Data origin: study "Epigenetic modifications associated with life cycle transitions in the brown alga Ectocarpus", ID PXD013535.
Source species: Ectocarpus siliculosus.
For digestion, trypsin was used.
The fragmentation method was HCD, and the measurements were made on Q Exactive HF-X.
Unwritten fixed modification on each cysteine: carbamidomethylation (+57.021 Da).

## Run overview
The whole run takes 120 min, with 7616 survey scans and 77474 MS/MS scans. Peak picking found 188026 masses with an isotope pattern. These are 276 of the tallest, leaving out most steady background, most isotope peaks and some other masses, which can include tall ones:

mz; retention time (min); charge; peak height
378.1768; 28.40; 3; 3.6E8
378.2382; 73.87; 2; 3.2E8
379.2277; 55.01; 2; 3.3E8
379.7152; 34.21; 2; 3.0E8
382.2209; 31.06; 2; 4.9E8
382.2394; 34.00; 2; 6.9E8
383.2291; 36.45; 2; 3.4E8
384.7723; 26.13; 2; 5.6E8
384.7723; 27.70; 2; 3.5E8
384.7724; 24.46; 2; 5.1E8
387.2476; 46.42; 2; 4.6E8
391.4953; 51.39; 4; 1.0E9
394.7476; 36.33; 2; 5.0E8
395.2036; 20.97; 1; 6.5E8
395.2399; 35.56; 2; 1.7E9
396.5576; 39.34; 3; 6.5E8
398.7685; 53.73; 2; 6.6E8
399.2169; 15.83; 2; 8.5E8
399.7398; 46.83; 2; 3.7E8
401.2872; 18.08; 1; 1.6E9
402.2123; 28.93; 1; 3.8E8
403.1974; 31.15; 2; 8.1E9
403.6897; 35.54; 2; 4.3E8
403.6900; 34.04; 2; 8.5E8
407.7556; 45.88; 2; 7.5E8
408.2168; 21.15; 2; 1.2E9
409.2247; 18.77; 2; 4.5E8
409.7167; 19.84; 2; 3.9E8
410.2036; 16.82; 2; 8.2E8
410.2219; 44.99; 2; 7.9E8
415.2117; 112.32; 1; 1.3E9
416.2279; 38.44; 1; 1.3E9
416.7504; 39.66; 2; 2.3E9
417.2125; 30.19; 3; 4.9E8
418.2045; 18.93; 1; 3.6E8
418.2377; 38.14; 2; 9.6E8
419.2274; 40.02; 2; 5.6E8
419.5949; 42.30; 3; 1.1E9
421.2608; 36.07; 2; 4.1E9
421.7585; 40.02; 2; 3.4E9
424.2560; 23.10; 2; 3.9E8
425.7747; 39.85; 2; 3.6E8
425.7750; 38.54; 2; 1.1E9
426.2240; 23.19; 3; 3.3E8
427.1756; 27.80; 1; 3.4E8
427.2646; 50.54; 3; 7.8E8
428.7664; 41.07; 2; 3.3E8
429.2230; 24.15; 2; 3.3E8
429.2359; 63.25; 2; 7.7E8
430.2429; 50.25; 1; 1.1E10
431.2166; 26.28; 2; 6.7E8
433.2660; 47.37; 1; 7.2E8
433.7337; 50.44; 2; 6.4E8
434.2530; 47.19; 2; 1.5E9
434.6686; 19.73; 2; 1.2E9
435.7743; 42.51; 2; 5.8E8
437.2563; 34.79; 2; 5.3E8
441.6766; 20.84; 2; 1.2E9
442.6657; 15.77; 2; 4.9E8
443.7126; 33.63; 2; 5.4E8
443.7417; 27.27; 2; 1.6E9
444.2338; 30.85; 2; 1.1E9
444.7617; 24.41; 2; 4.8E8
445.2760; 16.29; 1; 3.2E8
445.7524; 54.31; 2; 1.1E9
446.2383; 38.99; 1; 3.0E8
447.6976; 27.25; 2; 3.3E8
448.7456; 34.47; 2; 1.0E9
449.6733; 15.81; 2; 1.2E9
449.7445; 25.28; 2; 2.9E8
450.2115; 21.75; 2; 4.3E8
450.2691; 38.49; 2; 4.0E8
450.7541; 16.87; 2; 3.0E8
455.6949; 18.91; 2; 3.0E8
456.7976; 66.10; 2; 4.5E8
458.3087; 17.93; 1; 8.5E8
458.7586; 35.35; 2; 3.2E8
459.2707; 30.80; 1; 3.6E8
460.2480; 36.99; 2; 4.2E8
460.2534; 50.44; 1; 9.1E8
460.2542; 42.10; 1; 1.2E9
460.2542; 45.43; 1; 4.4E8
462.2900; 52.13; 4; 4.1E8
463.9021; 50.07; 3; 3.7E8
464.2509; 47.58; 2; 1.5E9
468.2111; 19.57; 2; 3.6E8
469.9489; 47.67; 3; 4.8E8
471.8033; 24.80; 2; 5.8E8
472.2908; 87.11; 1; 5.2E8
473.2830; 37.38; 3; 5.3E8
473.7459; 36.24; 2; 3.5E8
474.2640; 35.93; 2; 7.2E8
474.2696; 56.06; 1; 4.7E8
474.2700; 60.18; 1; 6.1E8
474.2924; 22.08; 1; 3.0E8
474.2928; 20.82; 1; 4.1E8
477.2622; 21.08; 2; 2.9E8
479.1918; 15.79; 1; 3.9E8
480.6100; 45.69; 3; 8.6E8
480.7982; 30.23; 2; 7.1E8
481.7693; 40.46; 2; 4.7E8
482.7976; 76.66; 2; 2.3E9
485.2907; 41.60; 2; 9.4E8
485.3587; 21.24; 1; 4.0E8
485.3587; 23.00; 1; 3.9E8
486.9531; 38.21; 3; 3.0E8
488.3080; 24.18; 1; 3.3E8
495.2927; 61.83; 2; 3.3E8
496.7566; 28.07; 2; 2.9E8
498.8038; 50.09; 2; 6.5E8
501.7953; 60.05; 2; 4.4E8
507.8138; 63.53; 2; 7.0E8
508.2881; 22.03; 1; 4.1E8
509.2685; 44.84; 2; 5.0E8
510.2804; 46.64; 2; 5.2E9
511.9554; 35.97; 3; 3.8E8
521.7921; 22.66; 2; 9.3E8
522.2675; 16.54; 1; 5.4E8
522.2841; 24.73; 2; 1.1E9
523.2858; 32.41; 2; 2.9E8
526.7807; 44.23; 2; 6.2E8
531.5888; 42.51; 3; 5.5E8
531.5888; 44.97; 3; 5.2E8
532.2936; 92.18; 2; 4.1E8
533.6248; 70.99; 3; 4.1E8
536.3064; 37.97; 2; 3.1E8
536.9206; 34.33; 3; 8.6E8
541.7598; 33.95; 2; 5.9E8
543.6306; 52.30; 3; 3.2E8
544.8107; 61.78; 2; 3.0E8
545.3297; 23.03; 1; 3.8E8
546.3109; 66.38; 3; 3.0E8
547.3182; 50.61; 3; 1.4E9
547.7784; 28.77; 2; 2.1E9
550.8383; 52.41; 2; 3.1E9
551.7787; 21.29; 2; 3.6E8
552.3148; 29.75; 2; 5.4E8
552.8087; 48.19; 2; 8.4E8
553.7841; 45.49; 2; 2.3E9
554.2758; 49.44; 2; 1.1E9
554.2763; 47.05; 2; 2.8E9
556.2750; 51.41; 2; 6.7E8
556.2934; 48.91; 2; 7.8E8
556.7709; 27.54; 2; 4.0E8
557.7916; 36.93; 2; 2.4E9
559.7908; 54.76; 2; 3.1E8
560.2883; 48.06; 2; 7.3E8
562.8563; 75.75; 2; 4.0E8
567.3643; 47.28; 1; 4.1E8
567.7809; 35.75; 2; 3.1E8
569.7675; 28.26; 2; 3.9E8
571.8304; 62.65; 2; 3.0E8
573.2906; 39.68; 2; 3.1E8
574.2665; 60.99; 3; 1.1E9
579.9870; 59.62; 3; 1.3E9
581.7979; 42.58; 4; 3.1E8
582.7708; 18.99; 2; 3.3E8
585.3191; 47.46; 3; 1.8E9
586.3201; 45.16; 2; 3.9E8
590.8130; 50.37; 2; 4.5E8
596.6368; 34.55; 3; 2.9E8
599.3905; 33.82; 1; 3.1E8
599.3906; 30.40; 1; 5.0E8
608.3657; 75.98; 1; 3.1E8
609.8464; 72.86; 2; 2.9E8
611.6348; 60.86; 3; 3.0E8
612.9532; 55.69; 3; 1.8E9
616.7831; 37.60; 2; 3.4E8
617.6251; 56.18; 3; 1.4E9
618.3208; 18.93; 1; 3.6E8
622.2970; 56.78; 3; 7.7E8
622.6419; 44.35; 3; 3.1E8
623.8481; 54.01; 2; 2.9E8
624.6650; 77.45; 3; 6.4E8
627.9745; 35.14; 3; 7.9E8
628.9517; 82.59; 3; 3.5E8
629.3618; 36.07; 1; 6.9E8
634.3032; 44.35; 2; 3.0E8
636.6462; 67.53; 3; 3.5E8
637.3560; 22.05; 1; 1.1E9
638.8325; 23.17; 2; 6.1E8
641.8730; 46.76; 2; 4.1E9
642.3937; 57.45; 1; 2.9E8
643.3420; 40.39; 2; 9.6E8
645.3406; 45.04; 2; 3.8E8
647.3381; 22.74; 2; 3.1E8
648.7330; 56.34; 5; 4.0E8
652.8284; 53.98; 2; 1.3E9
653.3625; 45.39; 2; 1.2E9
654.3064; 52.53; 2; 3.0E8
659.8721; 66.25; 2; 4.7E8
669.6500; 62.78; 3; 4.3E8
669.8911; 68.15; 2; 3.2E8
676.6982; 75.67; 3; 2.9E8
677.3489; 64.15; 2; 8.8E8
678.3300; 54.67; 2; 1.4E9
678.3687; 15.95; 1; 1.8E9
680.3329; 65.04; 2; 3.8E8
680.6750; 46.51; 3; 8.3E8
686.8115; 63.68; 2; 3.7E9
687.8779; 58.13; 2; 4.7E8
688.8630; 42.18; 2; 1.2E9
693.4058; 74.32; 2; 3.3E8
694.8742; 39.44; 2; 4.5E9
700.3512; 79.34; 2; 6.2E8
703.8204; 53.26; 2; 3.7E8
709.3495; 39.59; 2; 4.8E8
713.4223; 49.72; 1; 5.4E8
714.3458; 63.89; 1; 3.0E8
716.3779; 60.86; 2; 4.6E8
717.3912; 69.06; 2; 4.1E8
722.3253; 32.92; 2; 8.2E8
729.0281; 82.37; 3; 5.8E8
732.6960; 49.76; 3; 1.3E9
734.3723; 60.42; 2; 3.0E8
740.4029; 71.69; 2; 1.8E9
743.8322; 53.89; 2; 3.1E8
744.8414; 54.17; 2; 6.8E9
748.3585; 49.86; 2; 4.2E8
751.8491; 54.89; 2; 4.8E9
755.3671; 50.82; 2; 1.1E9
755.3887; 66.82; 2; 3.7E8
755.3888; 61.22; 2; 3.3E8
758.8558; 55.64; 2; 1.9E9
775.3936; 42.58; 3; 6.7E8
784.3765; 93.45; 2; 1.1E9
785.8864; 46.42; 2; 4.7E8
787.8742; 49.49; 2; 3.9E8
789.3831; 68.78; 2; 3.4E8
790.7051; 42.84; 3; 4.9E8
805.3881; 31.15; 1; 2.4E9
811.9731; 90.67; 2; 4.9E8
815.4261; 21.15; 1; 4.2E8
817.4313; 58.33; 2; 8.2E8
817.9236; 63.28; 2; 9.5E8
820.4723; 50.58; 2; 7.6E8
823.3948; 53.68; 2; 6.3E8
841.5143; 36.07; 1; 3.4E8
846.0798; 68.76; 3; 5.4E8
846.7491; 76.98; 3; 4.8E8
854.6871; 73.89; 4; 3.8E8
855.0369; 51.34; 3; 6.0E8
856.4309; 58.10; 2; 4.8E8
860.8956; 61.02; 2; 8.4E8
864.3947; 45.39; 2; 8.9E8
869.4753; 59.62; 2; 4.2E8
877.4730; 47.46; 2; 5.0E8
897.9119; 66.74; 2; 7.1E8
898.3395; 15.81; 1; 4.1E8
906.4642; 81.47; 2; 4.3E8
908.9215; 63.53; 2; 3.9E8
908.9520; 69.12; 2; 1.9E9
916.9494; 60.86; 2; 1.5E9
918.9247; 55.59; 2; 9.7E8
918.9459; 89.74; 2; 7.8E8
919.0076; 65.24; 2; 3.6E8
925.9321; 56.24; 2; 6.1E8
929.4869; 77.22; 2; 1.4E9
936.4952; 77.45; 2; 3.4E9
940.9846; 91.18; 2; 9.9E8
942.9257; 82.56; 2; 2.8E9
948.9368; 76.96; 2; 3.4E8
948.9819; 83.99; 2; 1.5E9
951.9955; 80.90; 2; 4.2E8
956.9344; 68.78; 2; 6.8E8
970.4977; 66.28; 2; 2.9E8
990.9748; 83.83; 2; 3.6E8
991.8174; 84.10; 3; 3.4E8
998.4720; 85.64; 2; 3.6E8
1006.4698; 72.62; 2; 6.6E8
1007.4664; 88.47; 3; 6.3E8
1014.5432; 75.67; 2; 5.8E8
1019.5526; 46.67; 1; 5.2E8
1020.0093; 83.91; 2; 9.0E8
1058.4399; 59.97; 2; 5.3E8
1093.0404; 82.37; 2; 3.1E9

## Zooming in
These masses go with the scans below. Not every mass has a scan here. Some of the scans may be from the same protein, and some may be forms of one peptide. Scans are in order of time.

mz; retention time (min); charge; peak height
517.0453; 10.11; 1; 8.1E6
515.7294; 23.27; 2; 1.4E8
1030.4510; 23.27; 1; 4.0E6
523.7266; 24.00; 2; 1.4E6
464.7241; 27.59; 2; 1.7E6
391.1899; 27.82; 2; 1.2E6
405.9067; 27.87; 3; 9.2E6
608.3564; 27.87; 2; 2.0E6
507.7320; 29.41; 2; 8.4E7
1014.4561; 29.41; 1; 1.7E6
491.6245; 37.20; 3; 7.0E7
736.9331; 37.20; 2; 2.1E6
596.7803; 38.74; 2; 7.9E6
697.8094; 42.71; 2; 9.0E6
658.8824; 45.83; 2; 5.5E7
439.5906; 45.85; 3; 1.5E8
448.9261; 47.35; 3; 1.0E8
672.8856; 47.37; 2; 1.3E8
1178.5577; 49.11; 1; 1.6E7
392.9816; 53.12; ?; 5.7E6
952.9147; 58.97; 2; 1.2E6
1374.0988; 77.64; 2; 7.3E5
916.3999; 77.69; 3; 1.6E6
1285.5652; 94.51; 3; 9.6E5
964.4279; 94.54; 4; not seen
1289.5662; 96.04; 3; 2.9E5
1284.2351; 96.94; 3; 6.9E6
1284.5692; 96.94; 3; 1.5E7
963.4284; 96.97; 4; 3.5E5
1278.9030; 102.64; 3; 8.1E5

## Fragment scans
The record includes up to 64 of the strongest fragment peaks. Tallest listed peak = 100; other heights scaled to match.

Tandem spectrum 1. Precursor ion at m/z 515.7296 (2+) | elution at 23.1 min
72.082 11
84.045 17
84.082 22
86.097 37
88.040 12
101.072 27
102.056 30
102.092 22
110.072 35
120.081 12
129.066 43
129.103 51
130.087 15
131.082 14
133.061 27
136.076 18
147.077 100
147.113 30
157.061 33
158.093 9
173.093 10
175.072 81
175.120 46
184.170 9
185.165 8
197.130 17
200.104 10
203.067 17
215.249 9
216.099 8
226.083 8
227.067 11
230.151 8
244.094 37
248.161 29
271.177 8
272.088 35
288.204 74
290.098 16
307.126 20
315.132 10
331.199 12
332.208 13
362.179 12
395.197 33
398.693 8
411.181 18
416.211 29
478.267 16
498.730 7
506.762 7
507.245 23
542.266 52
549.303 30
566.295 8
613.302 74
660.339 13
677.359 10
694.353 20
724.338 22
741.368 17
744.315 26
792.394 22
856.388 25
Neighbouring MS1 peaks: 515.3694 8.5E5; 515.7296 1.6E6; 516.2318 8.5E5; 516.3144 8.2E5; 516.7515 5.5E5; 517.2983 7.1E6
Identified fragments: a2 at 147.077 | b2 at 175.072 | y5 at 613.302 | y4 at 542.266 | y1-18 at 129.103 | b3-18 at 272.088 | b2-18 at 157.061 | y3 at 395.197 | y1 at 147.113 | y5-64 at 549.303 | y2 at 248.161 | imm Q at 101.072 | y7 at 856.388 | imm K-17 at 84.082 | y6-17 at 724.338 | y7-64 at 792.394 | imm Q-17 at 84.045 | y6 at 741.368 | y4-64 at 478.267 | b3 at 290.098 | y1-17 at 130.087 | imm F at 120.081 | y3-64 at 331.199 | imm D at 88.040 | y6-18(2+) at 362.179 | y6-64 at 677.359 | int. DQA at 315.132 | y2-18 at 230.151
Candidate peptides:
1. SSDQAFM[Oxidation]TK: 0.99

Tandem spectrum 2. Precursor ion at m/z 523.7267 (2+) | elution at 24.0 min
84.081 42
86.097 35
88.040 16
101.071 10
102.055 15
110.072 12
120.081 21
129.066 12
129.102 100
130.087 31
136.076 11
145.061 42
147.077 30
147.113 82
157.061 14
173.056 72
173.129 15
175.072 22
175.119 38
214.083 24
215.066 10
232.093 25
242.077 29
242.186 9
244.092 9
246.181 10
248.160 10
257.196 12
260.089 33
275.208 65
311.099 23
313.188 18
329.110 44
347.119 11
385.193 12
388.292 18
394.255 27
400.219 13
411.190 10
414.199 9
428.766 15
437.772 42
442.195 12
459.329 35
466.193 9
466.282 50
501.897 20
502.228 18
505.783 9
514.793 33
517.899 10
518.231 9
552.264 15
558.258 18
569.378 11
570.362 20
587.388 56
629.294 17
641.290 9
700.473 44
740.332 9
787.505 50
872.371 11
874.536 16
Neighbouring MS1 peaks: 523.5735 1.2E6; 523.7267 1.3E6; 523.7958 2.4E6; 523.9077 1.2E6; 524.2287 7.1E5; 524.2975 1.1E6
Compared with scan 1, this peptide measures about 15.99 Da heavier. Recurring here: that scan's b2, y1 and y2. Shifted by that mass: that scan's y3 to 411.190, y4 to 558.258, y5 to 629.294, y7 to 872.371.
Identified fragments: y1-18 at 129.102 | y1 at 147.113 | imm K-17 at 84.081 | y1-17 at 130.087 | a2 at 147.077 | b2 at 175.072 | imm F at 120.081 | y4 at 558.258 | y5 at 629.294 | imm D at 88.040 | b2-18 at 157.061 | y7 at 872.371 | y3 at 411.190 | imm Q at 101.071 | y2 at 248.160 | y6-17 at 740.332
Candidate peptides:
1. SSDQAFM[Dioxidation]TK: 0.90

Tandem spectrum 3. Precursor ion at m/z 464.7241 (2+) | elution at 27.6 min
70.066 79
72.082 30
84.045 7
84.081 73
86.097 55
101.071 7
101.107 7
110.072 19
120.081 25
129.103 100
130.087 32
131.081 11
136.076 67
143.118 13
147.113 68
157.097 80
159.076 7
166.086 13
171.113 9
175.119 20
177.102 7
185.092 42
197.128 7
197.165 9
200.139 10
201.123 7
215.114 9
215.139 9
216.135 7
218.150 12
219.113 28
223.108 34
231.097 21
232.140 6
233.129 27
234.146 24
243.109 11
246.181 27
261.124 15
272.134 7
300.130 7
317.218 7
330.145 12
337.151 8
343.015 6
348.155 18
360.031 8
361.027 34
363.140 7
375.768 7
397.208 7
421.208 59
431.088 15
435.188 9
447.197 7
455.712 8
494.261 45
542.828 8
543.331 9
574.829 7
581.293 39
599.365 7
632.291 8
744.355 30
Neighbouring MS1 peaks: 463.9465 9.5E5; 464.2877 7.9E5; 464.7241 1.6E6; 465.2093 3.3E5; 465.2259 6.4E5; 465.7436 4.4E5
Identified fragments: y1-18 at 129.103 | a2 at 157.097 | imm P at 70.066 | imm K-17 at 84.081 | y1 at 147.113 | imm Y at 136.076 | y7(2+) at 421.208 | y4 at 494.261 | b2 at 185.092 | y5 at 581.293 | y1-17 at 130.087 | y6 at 744.355 | int. PY-28 at 233.129 | y2 at 234.146 | b3 at 348.155 | int. PY at 261.124 | b3-18 at 330.145 | b4 at 435.188 | imm K at 101.107 | y2-18 at 216.135 | y3 at 397.208
Candidate peptides:
1. SPYSPYSK: 0.99

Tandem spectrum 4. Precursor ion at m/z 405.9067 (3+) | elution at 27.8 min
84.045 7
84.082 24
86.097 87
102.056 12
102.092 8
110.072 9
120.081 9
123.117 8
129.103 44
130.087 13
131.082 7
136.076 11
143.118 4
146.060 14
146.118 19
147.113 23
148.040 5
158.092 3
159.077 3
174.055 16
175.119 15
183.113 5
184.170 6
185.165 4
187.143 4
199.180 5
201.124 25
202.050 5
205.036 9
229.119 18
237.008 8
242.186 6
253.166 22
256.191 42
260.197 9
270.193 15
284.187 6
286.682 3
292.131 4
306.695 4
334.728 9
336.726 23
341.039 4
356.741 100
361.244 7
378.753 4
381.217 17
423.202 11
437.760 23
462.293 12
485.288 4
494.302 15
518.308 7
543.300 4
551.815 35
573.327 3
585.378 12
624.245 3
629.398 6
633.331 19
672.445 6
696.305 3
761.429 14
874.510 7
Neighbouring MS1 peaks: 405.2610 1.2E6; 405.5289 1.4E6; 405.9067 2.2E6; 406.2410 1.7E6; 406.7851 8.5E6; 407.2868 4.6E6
Identified fragments: imm L/I at 86.097 | y9(2+) at 551.815 | a2 at 201.124 | imm K-17 at 84.082 | y7(2+) at 437.760 | y5 at 633.331 | b2 at 229.119 | y6(2+) at 381.217 | y1 at 175.119 | y8(2+) at 494.302 | y6 at 761.429 | y7 at 874.510 | imm Q-17 at 84.045 | y4 at 518.308 | y9-17(2+) at 543.300 | y1-17 at 158.092
Candidate peptides:
1. IDILKDSQKR: 0.99

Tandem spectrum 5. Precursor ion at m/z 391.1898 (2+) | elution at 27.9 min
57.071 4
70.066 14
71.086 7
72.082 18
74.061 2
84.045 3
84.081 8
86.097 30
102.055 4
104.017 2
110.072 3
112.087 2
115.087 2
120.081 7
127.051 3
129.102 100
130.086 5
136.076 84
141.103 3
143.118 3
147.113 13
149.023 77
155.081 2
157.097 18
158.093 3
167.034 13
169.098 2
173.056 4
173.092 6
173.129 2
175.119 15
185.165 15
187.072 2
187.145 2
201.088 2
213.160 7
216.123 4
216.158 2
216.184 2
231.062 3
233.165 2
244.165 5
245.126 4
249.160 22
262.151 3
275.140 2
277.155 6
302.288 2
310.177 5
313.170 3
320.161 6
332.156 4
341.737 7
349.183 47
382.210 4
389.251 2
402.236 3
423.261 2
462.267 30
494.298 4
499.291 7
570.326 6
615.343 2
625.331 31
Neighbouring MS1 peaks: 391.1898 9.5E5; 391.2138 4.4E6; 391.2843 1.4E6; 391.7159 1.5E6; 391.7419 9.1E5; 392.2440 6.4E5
Identified fragments: y1-18 at 129.102 | imm Y at 136.076 | imm L/I at 86.097 | y1 at 147.113 | imm K-17 at 84.081 | y2 at 310.177 | y1-17 at 130.086 | b2 at 173.056 | y4 at 494.298 | y3 at 423.261
Candidate peptides:
1. GDDALYK: 0.98

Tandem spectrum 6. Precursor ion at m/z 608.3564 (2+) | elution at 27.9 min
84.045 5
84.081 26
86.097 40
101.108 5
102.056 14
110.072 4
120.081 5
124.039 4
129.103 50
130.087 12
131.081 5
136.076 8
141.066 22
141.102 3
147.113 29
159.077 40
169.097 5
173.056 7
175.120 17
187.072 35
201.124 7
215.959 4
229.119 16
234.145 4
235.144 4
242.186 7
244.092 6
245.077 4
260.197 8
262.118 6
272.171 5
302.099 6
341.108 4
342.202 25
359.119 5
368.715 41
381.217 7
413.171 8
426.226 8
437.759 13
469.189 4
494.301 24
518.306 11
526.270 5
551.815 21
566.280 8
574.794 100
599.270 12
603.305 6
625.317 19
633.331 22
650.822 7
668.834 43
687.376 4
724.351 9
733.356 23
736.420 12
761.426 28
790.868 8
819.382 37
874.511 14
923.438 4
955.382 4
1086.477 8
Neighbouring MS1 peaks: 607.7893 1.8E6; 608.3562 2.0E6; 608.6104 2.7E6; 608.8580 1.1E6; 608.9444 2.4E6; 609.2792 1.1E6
The same neutral mass as scan 4, in a different charge state and at about the same time. The peaks in common include that scan's y4, y5, y6, y6(2+), y7, y7(2+), y8(2+) and y9(2+).
Identified fragments: imm L/I at 86.097 | y6 at 761.426 | imm K-17 at 84.081 | b3 at 342.202 | y8(2+) at 494.301 | y5 at 633.331 | y9(2+) at 551.815 | y1 at 175.120 | b2 at 229.119 | y7 at 874.511 | y7(2+) at 437.759 | y4 at 518.306 | y6(2+) at 381.217 | a2 at 201.124 | imm Q-17 at 84.045 | imm K at 101.108
Candidate peptides:
1. IDILKDSQKR: 0.99

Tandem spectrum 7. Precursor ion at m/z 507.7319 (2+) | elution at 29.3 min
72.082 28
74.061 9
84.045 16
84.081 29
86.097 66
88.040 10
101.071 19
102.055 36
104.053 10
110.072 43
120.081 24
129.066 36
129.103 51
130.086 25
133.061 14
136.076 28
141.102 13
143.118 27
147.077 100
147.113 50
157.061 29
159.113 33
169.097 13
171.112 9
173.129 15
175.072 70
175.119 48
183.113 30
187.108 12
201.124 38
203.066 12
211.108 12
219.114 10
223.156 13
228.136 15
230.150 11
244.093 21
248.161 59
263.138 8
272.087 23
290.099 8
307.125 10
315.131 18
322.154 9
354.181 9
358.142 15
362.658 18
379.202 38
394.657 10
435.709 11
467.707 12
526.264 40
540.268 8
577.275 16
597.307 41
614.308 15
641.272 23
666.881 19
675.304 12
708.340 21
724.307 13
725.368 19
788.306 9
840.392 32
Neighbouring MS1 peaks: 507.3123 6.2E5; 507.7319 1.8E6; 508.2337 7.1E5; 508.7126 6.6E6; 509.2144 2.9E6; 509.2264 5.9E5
Compared with scan 1, the neutral mass is about 16.00 Da lighter. Recurring here: that scan's b2, b3, y1 and y2. Moved by the same mass: that scan's y3 to 379.202, y4 to 526.264, y5 to 597.307, y6 to 725.368, y7 to 840.392.
Identified fragments: a2 at 147.077 | b2 at 175.072 | y2 at 248.161 | y1-18 at 129.103 | y1 at 147.113 | y5 at 597.307 | y4 at 526.264 | y3 at 379.202 | y7 at 840.392 | imm K-17 at 84.081 | b2-18 at 157.061 | y1-17 at 130.086 | imm F at 120.081 | b3-18 at 272.087 | y6-17 at 708.340 | imm Q at 101.071 | y6 at 725.368 | int. DQA at 315.131 | imm Q-17 at 84.045 | y2-18 at 230.150 | imm M at 104.053 | imm D at 88.040 | y6-18(2+) at 354.181 | imm T at 74.061 | b3 at 290.099
Candidate peptides:
1. SSDQAFMTK: 0.99

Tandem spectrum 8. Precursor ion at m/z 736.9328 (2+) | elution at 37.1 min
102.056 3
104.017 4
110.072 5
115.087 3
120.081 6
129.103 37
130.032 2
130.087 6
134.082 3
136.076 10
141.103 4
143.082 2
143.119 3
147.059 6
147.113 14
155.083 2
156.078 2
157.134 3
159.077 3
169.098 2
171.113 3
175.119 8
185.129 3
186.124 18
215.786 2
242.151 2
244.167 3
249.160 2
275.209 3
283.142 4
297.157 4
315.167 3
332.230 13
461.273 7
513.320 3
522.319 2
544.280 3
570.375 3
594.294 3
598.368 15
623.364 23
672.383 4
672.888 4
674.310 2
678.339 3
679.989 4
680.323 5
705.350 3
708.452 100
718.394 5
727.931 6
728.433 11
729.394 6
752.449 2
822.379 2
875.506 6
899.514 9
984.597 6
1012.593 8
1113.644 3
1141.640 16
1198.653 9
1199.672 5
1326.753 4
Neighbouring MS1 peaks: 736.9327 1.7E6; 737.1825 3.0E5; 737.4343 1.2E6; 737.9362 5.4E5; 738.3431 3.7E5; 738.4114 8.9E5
Identified fragments: y1-18 at 129.103 | b10 at 1141.640 | b5 at 598.368 | y1 at 147.113 | y3 at 332.230 | parent-17(2+) at 728.433 | b11 at 1198.653 | b8 at 899.514 | b9 at 1012.593 | y4 at 461.273 | y8 at 875.506 | imm F at 120.081 | a9 at 984.597 | y1-17 at 130.087 | parent-18(2+) at 727.931 | b12 at 1326.753 | int. EGK-18 at 297.157 | y2 at 275.209 | a5 at 570.375 | imm E at 102.056 | a10 at 1113.644 | int. PGFIE at 544.280 | int. EGK at 315.167 | b7 at 752.449
Candidate peptides:
1. RLQTVPGFIEGKK: 0.99

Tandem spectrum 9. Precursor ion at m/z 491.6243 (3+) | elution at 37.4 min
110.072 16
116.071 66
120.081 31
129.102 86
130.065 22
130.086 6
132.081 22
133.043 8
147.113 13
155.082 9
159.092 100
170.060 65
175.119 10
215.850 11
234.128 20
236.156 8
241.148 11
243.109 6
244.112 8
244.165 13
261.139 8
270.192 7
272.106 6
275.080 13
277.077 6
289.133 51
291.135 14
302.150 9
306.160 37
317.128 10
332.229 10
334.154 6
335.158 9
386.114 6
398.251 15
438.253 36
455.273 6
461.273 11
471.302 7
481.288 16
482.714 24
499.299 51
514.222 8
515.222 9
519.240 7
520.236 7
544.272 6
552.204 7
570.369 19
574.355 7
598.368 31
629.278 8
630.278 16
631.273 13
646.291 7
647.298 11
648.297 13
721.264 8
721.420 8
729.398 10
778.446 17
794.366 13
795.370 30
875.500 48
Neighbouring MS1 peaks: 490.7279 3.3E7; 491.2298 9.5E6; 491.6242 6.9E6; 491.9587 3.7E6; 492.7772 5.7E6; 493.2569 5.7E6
The same neutral mass as scan 8, in a different charge state and at about the same time. Recurring here: scan 8's b5, y1, y3, y4 and y8.
Identified fragments: y1-18 at 129.102 | b4 at 499.299 | y8 at 875.500 | y8(2+) at 438.253 | imm F at 120.081 | b5 at 598.368 | a5 at 570.369 | y7 at 778.446 | b4-18 at 481.288 | b3 at 398.251 | y1 at 147.113 | y4 at 461.273 | b4-18(2+) at 241.148 | y3 at 332.229 | int. PGF at 302.150 | y6 at 721.420 | y5 at 574.355 | a4 at 471.302 | b2 at 270.192 | y1-17 at 130.086
Candidate peptides:
1. RLQTVPGFIEGKK: 0.99

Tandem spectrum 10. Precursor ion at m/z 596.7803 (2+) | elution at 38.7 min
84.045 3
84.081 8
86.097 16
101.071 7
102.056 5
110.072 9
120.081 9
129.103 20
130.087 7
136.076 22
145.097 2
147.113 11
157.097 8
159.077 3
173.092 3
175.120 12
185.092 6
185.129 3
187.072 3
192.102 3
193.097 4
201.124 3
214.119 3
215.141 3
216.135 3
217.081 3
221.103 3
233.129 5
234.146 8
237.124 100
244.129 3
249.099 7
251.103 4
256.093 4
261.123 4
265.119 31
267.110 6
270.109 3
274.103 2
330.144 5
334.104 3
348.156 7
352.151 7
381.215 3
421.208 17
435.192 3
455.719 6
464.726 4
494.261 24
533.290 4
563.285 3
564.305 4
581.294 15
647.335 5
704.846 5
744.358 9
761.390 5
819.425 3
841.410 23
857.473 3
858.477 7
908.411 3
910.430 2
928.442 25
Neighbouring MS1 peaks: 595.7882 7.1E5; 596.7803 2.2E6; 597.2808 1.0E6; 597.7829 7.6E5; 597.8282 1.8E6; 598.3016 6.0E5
Relative to scan 3, the neutral mass is about 264.11 Da heavier. Recurring here: that scan's y1, y2, y4, y5, y6 and y7(2+).
Identified fragments: a2 at 237.124 | b2 at 265.119 | y8 at 928.442 | y4 at 494.261 | y7 at 841.410 | imm Y at 136.076 | y1-18 at 129.103 | y7(2+) at 421.208 | y5 at 581.294 | y1 at 147.113 | y6 at 744.358 | int. SP-28 at 157.097 | y2 at 234.146 | imm K-17 at 84.081 | y1-17 at 130.087 | int. YSP at 348.156 | b3 at 352.151 | int. SP at 185.092 | y8-18(2+) at 455.719 | int. PY-28 at 233.129 | int. YSP-18 at 330.144 | y8(2+) at 464.726 | int. YS at 251.103 | int. PY at 261.123 | int. SPYS at 435.192 | y2-18 at 216.135 | y5-18 at 563.285 | y8-18 at 910.430
Candidate peptides:
1. TYSPYSPYSK: 0.99

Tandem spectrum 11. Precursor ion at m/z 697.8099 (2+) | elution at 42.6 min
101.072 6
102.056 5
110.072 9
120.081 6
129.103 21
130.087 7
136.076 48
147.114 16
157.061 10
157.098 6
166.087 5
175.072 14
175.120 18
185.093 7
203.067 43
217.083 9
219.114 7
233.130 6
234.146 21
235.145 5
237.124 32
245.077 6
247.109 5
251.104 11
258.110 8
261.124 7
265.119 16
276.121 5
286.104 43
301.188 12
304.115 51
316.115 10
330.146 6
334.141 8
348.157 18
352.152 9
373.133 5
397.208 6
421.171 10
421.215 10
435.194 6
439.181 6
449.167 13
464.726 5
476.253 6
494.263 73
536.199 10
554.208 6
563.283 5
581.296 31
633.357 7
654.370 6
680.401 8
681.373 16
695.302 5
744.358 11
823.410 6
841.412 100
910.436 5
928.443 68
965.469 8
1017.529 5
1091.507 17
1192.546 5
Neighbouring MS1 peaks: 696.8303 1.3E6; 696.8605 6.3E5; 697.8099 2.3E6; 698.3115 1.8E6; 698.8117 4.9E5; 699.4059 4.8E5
Against scan 10, this peptide measures about 202.06 Da heavier. The peaks in common include scan 10's y1, y2, y4, y5, y6, y7, y8 and y8(2+). Shifted by that mass: scan 10's b3 to 554.208 (b5 here).
Identified fragments: y7 at 841.412 | y4 at 494.263 | y8 at 928.443 | b3 at 304.115 | imm Y at 136.076 | b3-18 at 286.104 | b2 at 203.067 | int. TY-28 at 237.124 | y5 at 581.296 | y1-18 at 129.103 | y2 at 234.146 | int. YSP at 348.157 | y9 at 1091.507 | int. TY at 265.119 | y1 at 147.114 | a2 at 175.072 | b4-18 at 449.167 | y6 at 744.358 | int. YS at 251.104 | b5-18 at 536.199 | int. DT at 217.083 | int. TYS at 352.152 | int. TYS-18 at 334.141 | int. PY at 261.124 | y1-17 at 130.087 | int. SP at 185.093 | int. PY-28 at 233.130 | y3 at 397.208 | int. YSP-18 at 330.146 | y4-18 at 476.253 | b5 at 554.208 | int. SP-28 at 157.098 | int. TY-18 at 247.109 | y8-18 at 910.436 | y8(2+) at 464.726 | y10 at 1192.546 | int. PYSPYS at 695.302 | a3 at 276.121 | y5-18 at 563.283
Candidate peptides:
1. SDTYSPYSPYSK: 0.99

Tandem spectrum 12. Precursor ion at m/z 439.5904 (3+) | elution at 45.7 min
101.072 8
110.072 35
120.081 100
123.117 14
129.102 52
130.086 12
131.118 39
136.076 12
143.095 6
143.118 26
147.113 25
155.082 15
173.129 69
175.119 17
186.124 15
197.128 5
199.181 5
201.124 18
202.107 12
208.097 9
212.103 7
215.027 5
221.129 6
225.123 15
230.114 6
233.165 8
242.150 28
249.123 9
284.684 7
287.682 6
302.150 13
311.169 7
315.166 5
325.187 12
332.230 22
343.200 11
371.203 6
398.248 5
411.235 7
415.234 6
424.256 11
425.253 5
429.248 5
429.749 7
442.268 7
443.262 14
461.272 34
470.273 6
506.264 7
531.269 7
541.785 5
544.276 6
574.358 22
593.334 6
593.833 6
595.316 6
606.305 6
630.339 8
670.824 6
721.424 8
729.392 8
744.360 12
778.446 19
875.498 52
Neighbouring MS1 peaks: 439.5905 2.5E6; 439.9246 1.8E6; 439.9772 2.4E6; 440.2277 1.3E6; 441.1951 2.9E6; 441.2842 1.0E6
Against scan 8, this peptide measures about 156.10 Da lighter. Shared peaks include that scan's y1, y3, y4 and y8. Shifted by that mass: that scan's b5 to 442.268 (b4 here).
Identified fragments: imm F at 120.081 | int. TV-28 at 173.129 | y1-18 at 129.102 | y8 at 875.498 | y4 at 461.272 | b2 at 242.150 | y1 at 147.113 | y3 at 332.230 | y5 at 574.358 | y7 at 778.446 | int. TV at 201.124 | int. GK at 186.124 | b2-17 at 225.123 | int. PG at 155.082 | y4-18 at 443.262 | int. PGF at 302.150 | y1-17 at 130.086 | b3-18 at 325.187 | b3 at 343.200 | b4-18 at 424.256 | y6 at 721.424 | imm Q at 101.072 | int. QT-18 at 212.103 | b4 at 442.268 | y11-17(2+) at 593.833 | y11-18(2+) at 593.334 | int. QT at 230.114 | y5(2+) at 287.682 | int. PGFIE at 544.276 | int. PGFI at 415.234 | int. EGK at 315.166 | int. VP at 197.128 | y8-18(2+) at 429.248
Candidate peptides:
1. LQTVPGFIEGKK: 0.99

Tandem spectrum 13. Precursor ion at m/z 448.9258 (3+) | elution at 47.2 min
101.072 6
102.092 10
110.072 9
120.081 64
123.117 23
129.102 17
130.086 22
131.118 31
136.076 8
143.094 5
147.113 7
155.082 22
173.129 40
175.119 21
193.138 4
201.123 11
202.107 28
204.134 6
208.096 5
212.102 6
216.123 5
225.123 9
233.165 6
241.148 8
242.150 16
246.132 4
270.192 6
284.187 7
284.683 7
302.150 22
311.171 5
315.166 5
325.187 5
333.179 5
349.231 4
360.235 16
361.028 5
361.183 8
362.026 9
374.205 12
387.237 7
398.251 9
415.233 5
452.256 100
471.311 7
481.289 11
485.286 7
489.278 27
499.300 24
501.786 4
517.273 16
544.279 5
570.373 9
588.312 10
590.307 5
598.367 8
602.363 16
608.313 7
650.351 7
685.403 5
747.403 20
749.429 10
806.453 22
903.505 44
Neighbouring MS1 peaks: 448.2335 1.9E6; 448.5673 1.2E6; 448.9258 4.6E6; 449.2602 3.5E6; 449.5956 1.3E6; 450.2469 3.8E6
Identified fragments: no assignments
Candidate peptides: unassigned

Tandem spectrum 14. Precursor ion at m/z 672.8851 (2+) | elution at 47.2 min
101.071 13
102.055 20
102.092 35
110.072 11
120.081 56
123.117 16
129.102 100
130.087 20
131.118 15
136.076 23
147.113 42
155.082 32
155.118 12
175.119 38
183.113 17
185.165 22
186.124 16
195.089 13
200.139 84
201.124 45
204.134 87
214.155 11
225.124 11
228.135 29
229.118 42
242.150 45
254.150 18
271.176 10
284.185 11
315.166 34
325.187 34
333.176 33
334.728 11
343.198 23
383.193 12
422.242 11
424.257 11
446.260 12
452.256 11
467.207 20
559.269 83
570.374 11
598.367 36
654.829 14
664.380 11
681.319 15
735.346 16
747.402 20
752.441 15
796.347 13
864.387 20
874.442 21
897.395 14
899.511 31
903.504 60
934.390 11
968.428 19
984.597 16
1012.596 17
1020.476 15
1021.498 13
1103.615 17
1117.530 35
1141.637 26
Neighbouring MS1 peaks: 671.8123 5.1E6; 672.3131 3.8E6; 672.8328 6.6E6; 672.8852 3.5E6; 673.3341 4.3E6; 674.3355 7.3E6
Against scan 8, this peptide measures about 128.10 Da lighter. The peaks in common include scan 8's b5, b7, b8, b9, b10 and y1. Moved by the same mass: that scan's y3 to 204.134 (y2 here), y4 to 333.176 (y3 here), y8 to 747.402 (y7 here).
Identified fragments: y1-18 at 129.102 | y2 at 204.134 | imm F at 120.081 | y1 at 147.113 | b5 at 598.367 | int. LQT-18 at 325.187 | y3-18 at 315.166 | y3 at 333.176 | b8 at 899.511 | b10 at 1141.637 | int. LQT at 343.198 | imm E at 102.055 | y1-17 at 130.087 | y7 at 747.402 | int. VPG at 254.150 | b9 at 1012.596 | y2-18 at 186.124 | a9 at 984.597 | b7 at 752.441 | imm Q at 101.071 | y4 at 446.260 | a5 at 570.374
Candidate peptides:
1. RLQTVPGFIEGK: 0.99

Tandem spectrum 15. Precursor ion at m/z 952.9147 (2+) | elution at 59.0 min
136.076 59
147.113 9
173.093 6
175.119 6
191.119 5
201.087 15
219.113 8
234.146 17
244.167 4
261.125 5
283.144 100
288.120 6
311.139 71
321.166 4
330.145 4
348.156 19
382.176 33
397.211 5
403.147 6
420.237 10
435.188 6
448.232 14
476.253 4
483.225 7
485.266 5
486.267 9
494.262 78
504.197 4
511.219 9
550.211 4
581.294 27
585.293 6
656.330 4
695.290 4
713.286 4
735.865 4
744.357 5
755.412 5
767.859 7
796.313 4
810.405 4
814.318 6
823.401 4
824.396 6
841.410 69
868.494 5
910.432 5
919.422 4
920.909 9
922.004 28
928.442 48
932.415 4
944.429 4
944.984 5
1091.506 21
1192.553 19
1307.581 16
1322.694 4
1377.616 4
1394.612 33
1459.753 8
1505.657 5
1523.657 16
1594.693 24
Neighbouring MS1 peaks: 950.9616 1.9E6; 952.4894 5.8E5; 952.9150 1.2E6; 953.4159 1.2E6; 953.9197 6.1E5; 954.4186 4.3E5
Relative to scan 11, the neutral mass is about 510.21 Da heavier. Shared peaks include that scan's y3, y4, y5, y6, y7, y8, y9 and y10. Moved by the same mass: that scan's b2 to 713.286 (b6 here), b3 to 814.318 (b7 here).
Identified fragments: a2 at 283.144 | y4 at 494.262 | b2 at 311.139 | y7 at 841.410 | imm Y at 136.076 | y8 at 928.442 | y12 at 1394.612 | b3 at 382.176 | y5 at 581.294 | y14 at 1594.693 | y9 at 1091.506 | y10 at 1192.553 | int. FAE at 348.156 | y2 at 234.146 | y11 at 1307.581 | y13 at 1523.657 | int. AE at 201.087 | b4 at 511.219 | y1 at 147.113 | int. FA at 219.113 | a4 at 483.225 | int. AESD at 403.147 | int. AES at 288.120 | b7 at 814.318 | int. FAES at 435.188 | int. AE-28 at 173.093 | y13-18 at 1505.657 | y6 at 744.357 | int. PY at 261.125 | y3 at 397.211 | int. FA-28 at 191.119 | y8-18 at 910.432 | y7-18 at 823.401 | b7-18 at 796.313 | b6 at 713.286 | int. FAE-18 at 330.145 | y4-18 at 476.253
Candidate peptides:
1. YFAESDTYSPYSPYSK: 0.99

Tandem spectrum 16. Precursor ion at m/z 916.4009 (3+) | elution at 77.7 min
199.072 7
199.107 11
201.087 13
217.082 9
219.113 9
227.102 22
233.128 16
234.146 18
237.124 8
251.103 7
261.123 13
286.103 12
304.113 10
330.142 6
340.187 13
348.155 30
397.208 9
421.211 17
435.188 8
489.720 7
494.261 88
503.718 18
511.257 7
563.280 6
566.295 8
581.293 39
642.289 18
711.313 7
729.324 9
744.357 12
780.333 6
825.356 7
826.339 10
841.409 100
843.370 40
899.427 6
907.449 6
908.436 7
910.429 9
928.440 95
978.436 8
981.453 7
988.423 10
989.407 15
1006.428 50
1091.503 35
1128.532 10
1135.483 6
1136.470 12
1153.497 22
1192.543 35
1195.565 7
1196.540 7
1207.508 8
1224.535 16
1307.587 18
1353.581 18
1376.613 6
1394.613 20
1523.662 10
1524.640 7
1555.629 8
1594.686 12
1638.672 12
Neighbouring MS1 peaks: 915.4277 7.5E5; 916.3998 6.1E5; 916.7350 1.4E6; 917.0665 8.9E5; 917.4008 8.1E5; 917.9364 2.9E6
Relative to scan 15, this peptide measures about 842.37 Da heavier. Recurring here: scan 15's y7, y8, y9, y10, y11, y12, y13 and y14. Moved by the same mass: scan 15's b2 to 1153.497 (b11 here), b3 to 1224.535 (b12 here), b4 to 1353.581 (b13 here), b6 to 1555.629 (b15 here).
Identified fragments: y7 at 841.409 | y8 at 928.440 | y4 at 494.261 | b10 at 1006.428 | b9 at 843.370 | y5 at 581.293 | y9 at 1091.503 | y10 at 1192.543 | int. FAE at 348.155 | b11 at 1153.497 | b2 at 227.102 | y12 at 1394.613 | y2 at 234.146 | b7 at 642.289 | b13 at 1353.581 | y11 at 1307.587 | y7(2+) at 421.211 | b12 at 1224.535 | int. PY-28 at 233.128 | b10-17 at 989.407 | int. PY at 261.123 | int. AE at 201.087 | b3 at 340.187 | b11-17 at 1136.470 | y14 at 1594.686 | int. SDT-18 at 286.103 | b16-18 at 1638.672 | y6 at 744.357 | y3(2+) at 199.107 | b9-17 at 826.339 | b10-18 at 988.423 | int. SDT at 304.113 | y13 at 1523.662 | b8 at 729.324 | int. ES at 217.082 | y8-18 at 910.429 | int. FA at 219.113 | b4 at 397.208 | b15 at 1555.629 | a10 at 978.436 | b12-17 at 1207.508 | int. FAES at 435.188 | int. ES-18 at 199.072 | a12 at 1196.540 | b9-18 at 825.356 | b8-18 at 711.313 | int. YS at 251.103 | b6 at 511.257 | y12-18 at 1376.613 | int. FAE-18 at 330.142 | b11-18 at 1135.483 | y5-18 at 563.280
Candidate peptides:
1. PELGGGMSNYFAESDTYSPYSPYSK: 0.99

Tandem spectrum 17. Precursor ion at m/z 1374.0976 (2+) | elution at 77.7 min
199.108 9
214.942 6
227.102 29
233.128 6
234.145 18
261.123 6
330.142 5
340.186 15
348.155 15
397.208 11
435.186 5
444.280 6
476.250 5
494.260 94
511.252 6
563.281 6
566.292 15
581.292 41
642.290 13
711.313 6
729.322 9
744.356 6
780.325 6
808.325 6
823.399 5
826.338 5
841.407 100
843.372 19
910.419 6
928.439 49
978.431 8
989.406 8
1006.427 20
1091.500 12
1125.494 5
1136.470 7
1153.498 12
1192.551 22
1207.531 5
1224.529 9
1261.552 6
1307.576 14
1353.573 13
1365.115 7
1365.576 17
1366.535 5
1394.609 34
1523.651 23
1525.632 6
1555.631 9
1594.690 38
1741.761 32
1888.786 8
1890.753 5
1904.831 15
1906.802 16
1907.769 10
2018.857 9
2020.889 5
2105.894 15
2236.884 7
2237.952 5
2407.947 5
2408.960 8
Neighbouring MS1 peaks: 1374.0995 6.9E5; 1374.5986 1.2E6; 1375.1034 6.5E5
Same neutral mass as scan 16, at another charge and at about the same time. Recurring here: that scan's y7, y8, y9, y10, y11, y12, y13 and y14.
Identified fragments: y7 at 841.407 | y4 at 494.260 | y8 at 928.439 | y5 at 581.292 | y14 at 1594.690 | y12 at 1394.609 | y15 at 1741.761 | b2 at 227.102 | y13 at 1523.651 | y10 at 1192.551 | b10 at 1006.427 | b9 at 843.372 | y2 at 234.145 | parent-17(2+) at 1365.576 | y16 at 1904.831 | b3 at 340.186 | y18 at 2105.894 | int. FAE at 348.155 | y11 at 1307.576 | b7 at 642.290 | b13 at 1353.573 | y9 at 1091.500 | b11 at 1153.498 | b4 at 397.208 | b15 at 1555.631 | y17 at 2018.857 | b12 at 1224.529 | b8 at 729.322 | a2 at 199.108 | b10-17 at 989.406 | a10 at 978.431 | b11-17 at 1136.470 | b21-17 at 2236.884 | y6 at 744.356 | int. PY at 261.123 | b8-18 at 711.313 | int. PY-28 at 233.128 | b6 at 511.252 | y5-18 at 563.281 | b9-17 at 826.338 | y4-18 at 476.250 | y7-18 at 823.399 | a11 at 1125.494 | int. FAES at 435.186 | int. FAE-18 at 330.142
Candidate peptides:
1. PELGGGMSNYFAESDTYSPYSPYSK: 0.99

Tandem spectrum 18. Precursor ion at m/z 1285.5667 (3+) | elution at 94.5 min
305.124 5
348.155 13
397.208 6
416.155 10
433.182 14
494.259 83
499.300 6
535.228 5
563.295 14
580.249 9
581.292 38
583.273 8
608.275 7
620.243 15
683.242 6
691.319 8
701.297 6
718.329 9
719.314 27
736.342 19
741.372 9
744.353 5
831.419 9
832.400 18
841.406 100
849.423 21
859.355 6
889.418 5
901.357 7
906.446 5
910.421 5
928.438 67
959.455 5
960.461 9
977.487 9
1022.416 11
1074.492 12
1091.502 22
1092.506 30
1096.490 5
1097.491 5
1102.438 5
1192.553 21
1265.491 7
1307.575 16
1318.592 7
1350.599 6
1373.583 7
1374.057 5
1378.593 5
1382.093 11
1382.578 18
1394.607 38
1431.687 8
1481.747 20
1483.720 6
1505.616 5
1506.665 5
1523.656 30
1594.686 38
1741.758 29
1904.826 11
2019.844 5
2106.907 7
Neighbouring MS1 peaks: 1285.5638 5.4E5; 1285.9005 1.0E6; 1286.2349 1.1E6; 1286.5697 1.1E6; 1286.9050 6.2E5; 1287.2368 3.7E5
Relative to scan 16, the neutral mass is about 1107.50 Da heavier. Shared peaks include that scan's y7, y8, y9, y10, y11, y12, y13 and y14.
Identified fragments: y7 at 841.406 | y4 at 494.259 | y8 at 928.438 | y14 at 1594.686 | y12 at 1394.607 | y5 at 581.292 | b10 at 1092.506 | y13 at 1523.656 | y15 at 1741.758 | b6-17 at 719.314 | y9 at 1091.502 | y10 at 1192.553 | b7 at 849.423 | b6 at 736.342 | b7-17 at 832.400 | y11 at 1307.575 | b5-17 at 620.243 | b3 at 433.182 | int. FAE at 348.155 | b10-18 at 1074.492 | y25(2+) at 1382.093 | y16 at 1904.826 | b3-17 at 416.155 | b9-17 at 960.461 | b9 at 977.487 | b4 at 580.249 | b7-18 at 831.419 | b6-18 at 718.329 | b13 at 1431.687 | y25-17(2+) at 1373.583 | b12 at 1318.592 | y3 at 397.208 | y6 at 744.353 | b8 at 906.446 | b8-17 at 889.418 | int. NW[Trp->Kynurenin] at 305.124 | y8-18 at 910.421
Candidate peptides:
1. QNW[Trp->Kynurenin]FGVIGADPELGGGM[Oxidation]SNYFAESDTYSPYSPYSK: 0.85

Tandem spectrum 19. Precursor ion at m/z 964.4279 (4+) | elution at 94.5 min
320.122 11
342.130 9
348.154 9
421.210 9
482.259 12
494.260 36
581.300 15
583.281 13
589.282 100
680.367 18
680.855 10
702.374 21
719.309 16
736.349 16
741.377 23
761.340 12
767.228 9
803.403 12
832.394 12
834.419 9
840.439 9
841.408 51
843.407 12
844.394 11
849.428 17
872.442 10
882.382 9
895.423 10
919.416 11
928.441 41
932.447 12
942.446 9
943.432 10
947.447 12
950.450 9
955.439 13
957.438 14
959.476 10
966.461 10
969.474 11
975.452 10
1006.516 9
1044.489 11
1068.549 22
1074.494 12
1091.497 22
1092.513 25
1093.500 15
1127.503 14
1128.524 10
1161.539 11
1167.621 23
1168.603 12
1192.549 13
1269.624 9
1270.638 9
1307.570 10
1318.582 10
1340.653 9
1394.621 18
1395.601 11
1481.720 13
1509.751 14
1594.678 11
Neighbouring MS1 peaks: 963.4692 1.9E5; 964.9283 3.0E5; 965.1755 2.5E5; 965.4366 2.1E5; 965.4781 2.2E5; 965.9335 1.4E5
Identified fragments: y7 at 841.408 | y8 at 928.441 | y4 at 494.260 | b10 at 1092.513 | y9 at 1091.497 | y12 at 1394.621 | b7 at 849.428 | b6-17 at 719.309 | b6 at 736.349 | y5 at 581.300 | y10 at 1192.549 | b7-17 at 832.394 | b10-18 at 1074.494 | y14 at 1594.678 | b9-18 at 959.476 | b12 at 1318.582 | y11 at 1307.570 | int. DPE at 342.130 | int. FAE at 348.154 | y7(2+) at 421.210
Candidate peptides:
1. QNW[Trp->Kynurenin]FGVIGADPELGGGM[Oxidation]SNYFAESDTYSPYSPYSK: 0.35

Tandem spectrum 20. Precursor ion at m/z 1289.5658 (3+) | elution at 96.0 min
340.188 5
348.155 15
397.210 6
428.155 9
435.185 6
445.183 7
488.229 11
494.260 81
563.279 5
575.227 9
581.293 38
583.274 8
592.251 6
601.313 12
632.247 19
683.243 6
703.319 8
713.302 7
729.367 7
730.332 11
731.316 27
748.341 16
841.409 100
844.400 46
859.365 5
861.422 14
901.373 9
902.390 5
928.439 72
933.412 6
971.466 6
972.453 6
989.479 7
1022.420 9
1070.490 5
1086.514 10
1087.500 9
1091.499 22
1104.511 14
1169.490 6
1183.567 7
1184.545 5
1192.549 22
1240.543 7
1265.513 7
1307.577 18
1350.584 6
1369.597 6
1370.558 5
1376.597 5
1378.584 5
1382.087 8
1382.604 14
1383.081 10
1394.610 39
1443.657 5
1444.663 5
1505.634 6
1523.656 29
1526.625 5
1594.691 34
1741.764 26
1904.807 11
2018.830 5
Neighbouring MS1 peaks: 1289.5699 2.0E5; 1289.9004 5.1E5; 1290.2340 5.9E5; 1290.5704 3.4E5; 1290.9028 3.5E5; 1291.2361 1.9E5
Relative to scan 18, the neutral mass is about 12.00 Da heavier. Shared peaks include that scan's y10, y11, y12, y13, y14, y15, y16 and y25(2+). Moved by the same mass: that scan's b3 to 445.183, b4 to 592.251, b6 to 748.341, b7 to 861.422, b9 to 989.479.
Identified fragments: y7 at 841.409 | y4 at 494.260 | y8 at 928.439 | b7-17 at 844.400 | y12 at 1394.610 | y5 at 581.293 | y14 at 1594.691 | y13 at 1523.656 | b6-17 at 731.316 | y15 at 1741.764 | y9 at 1091.499 | y10 at 1192.549 | b5-17 at 632.247 | y11 at 1307.577 | b6 at 748.341 | int. FAE at 348.155 | b7 at 861.422 | b10 at 1104.511 | b6-18 at 730.332 | y16 at 1904.807 | b3-17 at 428.155 | b4-17 at 575.227 | y25(2+) at 1382.087 | b3 at 445.183 | b9 at 989.479 | b11-18 at 1183.567 | b9-17 at 972.453 | y3 at 397.210 | b4 at 592.251 | b9-18 at 971.466 | y13-18 at 1505.634 | int. FAES at 435.185 | b11-17 at 1184.545 | int. PEL at 340.188 | y5-18 at 563.279 | y12-18 at 1376.597
Candidate peptides:
1. QNW[Oxidation]FGVIGADPELGGGM[Oxidation]SNYFAESDTYSPYSPYSK: 0.70

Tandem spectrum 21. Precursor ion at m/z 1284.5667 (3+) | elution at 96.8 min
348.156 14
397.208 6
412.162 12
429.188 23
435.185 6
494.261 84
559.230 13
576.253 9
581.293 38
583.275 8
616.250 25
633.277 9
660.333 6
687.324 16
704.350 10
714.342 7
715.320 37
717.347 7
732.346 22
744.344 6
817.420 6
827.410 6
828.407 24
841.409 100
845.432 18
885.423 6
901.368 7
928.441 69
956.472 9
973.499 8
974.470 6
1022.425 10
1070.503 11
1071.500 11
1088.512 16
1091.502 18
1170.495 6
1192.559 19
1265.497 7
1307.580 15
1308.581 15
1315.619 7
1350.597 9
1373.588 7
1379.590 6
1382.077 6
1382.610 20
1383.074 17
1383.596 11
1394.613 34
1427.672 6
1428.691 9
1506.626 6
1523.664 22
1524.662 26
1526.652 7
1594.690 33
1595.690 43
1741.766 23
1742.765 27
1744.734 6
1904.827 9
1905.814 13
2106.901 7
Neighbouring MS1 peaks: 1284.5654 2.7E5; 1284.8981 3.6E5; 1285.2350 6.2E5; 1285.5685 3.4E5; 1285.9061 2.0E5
Identified fragments: y7 at 841.409 | y4 at 494.261 | y8 at 928.441 | y14 iso1 at 1595.690 | y5 at 581.293 | b6-17 at 715.320 | y12 at 1394.613 | y14 at 1594.690 | y15 iso1 at 1742.765 | y13 iso1 at 1524.662 | b5-17 at 616.250 | b7-17 at 828.407 | b3 at 429.188 | y15 at 1741.766 | y13 at 1523.664 | b6 at 732.346 | y10 at 1192.559 | y9 at 1091.502 | b7 at 845.432 | b10 at 1088.512 | y11 iso1 at 1308.581 | y11 at 1307.580 | int. FAE at 348.156 | b4-17 at 559.230 | b3-17 at 412.162 | b10-17 at 1071.500 | b10-18 at 1070.503 | a6 at 704.350 | b9-17 at 956.472 | b4 at 576.253 | y16 at 1904.827 | b5 at 633.277 | b9 at 973.499 | b6-18 at 714.342 | y25-17(2+) at 1373.588 | y3 at 397.208 | b8-17 at 885.423 | y25(2+) at 1382.077 | int. FAES at 435.185 | y13-17 at 1506.626
Candidate peptides:
1. QNWFGVIGADPELGGGM[Oxidation]SNYFAESDTYSPYSPYSK at M+1: 0.85

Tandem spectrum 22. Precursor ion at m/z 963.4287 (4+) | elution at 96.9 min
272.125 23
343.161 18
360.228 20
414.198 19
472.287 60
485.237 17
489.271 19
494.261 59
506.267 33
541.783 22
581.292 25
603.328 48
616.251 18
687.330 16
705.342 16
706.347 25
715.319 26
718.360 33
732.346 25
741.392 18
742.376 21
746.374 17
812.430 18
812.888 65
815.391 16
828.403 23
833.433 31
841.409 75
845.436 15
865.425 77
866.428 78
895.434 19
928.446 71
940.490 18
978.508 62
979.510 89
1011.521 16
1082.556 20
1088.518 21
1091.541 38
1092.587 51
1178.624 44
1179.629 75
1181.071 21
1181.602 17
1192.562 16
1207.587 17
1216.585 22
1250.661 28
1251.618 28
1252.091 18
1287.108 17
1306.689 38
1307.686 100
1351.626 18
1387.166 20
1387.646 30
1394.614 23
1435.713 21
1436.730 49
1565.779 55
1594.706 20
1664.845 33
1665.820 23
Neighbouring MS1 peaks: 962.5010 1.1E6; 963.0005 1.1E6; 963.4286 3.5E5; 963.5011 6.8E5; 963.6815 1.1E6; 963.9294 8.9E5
Relative to scan 18, this peptide measures about 3.99 Da lighter. The peaks in common include scan 18's y4, y5, y7, y8, y10, y12 and y14. Shifted by that mass: that scan's b6 to 732.346, b7 to 845.436, b10 to 1088.518.
Identified fragments: y7 at 841.409 | y8 at 928.446 | y4 at 494.261 | b6-17 at 715.319 | b6 at 732.346 | y5 at 581.292 | y12 at 1394.614 | b7-17 at 828.403 | b10 at 1088.518 | y14 at 1594.706 | b5-17 at 616.251 | y10 at 1192.562 | b7 at 845.436
Candidate peptides:
1. QNWFGVIGADPELGGGM[Oxidation]SNYFAESDTYSPYSPYSK: 0.90
Probable co-eluting peptide: FIVEEGASLIFDMPVTR, 2+, precursor 962.50. Ions: b3 at 360.228 | y4 at 472.287 | b4 at 489.271 | y5 at 603.328 | y6 at 718.360 | b7 at 746.374 | y7 at 865.425 | y8 at 978.508 | y10 at 1178.624 | y12 at 1306.689

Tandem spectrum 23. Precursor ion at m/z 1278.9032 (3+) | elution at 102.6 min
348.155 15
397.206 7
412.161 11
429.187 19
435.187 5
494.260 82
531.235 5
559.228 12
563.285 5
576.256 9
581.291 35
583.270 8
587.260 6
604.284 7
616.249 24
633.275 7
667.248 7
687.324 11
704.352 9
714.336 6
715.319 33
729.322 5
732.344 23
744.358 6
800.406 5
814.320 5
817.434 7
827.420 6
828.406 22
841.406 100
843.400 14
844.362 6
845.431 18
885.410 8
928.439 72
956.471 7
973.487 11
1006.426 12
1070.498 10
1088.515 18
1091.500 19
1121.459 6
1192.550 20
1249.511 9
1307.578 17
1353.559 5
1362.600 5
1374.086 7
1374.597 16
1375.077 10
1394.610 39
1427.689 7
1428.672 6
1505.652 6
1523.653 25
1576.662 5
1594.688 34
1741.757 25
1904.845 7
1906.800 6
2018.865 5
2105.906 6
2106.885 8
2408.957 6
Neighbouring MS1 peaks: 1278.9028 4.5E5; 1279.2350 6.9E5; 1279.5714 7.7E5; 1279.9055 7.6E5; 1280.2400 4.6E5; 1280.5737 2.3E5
Compared with scan 22, this peptide measures about 16.00 Da lighter. The peaks in common include that scan's b10, y4, y5, y7, y8, y10, y12 and y14.
Identified fragments: y7 at 841.406 | y4 at 494.260 | y8 at 928.439 | y12 at 1394.610 | y5 at 581.291 | y14 at 1594.688 | b6-17 at 715.319 | y13 at 1523.653 | y15 at 1741.757 | b5-17 at 616.249 | b6 at 732.344 | b7-17 at 828.406 | y10 at 1192.550 | b3 at 429.187 | y9 at 1091.500 | b10 at 1088.515 | b7 at 845.431 | y11 at 1307.578 | y25(2+) iso1 at 1374.597 | int. FAE at 348.155 | b4-17 at 559.228 | b3-17 at 412.161 | b9 at 973.487 | b10-18 at 1070.498 | b4 at 576.256 | a6 at 704.352 | y25(2+) at 1374.086 | b13 at 1427.689 | b5 at 633.275 | y3 at 397.206 | a7 at 817.434 | b6-18 at 714.336 | y6 at 744.358 | b7-18 at 827.420 | y13-18 at 1505.652 | y18 at 2105.906 | int. FAES at 435.187 | y17 at 2018.865 | y5-18 at 563.285
Candidate peptides:
1. QNWFGVIGADPELGGGMSNYFAESDTYSPYSPYSK: 0.99

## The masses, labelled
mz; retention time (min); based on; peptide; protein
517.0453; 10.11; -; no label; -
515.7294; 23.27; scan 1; SSDQAFM[Oxidation]TK; Extrinsic protein in photosystem II (D8LUC2)
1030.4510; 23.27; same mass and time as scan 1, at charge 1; SSDQAFM[Oxidation]TK; Extrinsic protein in photosystem II (D8LUC2)
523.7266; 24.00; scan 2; SSDQAFM[Dioxidation]TK; Extrinsic protein in photosystem II (D8LUC2)
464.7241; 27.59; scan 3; SPYSPYSK; Extrinsic protein in photosystem II (D8LUC2)
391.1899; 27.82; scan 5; GDDALYK; Extrinsic protein in photosystem II (D8LUC2)
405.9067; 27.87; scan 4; IDILKDSQKR; Extrinsic protein in photosystem II (D8LUC2)
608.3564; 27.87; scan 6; IDILKDSQKR; Extrinsic protein in photosystem II (D8LUC2)
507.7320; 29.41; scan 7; SSDQAFMTK; Extrinsic protein in photosystem II (D8LUC2)
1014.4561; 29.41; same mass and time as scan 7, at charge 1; SSDQAFMTK; Extrinsic protein in photosystem II (D8LUC2)
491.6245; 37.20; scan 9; RLQTVPGFIEGKK; Extrinsic protein in photosystem II (D8LUC2)
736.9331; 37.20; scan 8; RLQTVPGFIEGKK; Extrinsic protein in photosystem II (D8LUC2)
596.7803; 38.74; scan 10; TYSPYSPYSK; Extrinsic protein in photosystem II (D8LUC2)
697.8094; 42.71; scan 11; SDTYSPYSPYSK; Extrinsic protein in photosystem II (D8LUC2)
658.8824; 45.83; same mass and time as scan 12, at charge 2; LQTVPGFIEGKK; Extrinsic protein in photosystem II (D8LUC2)
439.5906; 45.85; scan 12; LQTVPGFIEGKK; Extrinsic protein in photosystem II (D8LUC2)
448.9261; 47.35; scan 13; no label; -
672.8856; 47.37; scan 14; RLQTVPGFIEGK; Extrinsic protein in photosystem II (D8LUC2)
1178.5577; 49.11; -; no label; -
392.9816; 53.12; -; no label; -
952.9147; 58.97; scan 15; YFAESDTYSPYSPYSK; Extrinsic protein in photosystem II (D8LUC2)
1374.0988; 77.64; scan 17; PELGGGMSNYFAESDTYSPYSPYSK; Extrinsic protein in photosystem II (D8LUC2)
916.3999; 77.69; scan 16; PELGGGMSNYFAESDTYSPYSPYSK; Extrinsic protein in photosystem II (D8LUC2)
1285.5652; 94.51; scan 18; QNW[Trp->Kynurenin]FGVIGADPELGGGM[Oxidation]SNYFAESDTYSPYSPYSK; Extrinsic protein in photosystem II (D8LUC2)
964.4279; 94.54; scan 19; QNW[Trp->Kynurenin]FGVIGADPELGGGM[Oxidation]SNYFAESDTYSPYSPYSK (only a guess); Extrinsic protein in photosystem II (D8LUC2), if the peptide is right
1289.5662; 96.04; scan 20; QNW[Oxidation]FGVIGADPELGGGM[Oxidation]SNYFAESDTYSPYSPYSK (uncertain); Extrinsic protein in photosystem II (D8LUC2), if the peptide is right
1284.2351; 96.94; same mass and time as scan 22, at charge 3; QNWFGVIGADPELGGGM[Oxidation]SNYFAESDTYSPYSPYSK; Extrinsic protein in photosystem II (D8LUC2)
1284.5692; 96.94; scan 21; QNWFGVIGADPELGGGM[Oxidation]SNYFAESDTYSPYSPYSK at M+1; Extrinsic protein in photosystem II (D8LUC2)
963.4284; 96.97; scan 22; QNWFGVIGADPELGGGM[Oxidation]SNYFAESDTYSPYSPYSK; Extrinsic protein in photosystem II (D8LUC2)
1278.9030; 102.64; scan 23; QNWFGVIGADPELGGGMSNYFAESDTYSPYSPYSK; Extrinsic protein in photosystem II (D8LUC2)

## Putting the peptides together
- Scans 1, 2, 3, 4, 5, 6, 7, 8, 9, 10, 11, 12, 14, 15, 16, 17, 18, 21, 22 and 23: 12 peptides of Extrinsic protein in photosystem II (Esi_0099_0089, D8LUC2). These scans cover residues 66-116 and 119-140 of its 213 residues. Scans 19 and 20 may belong here too.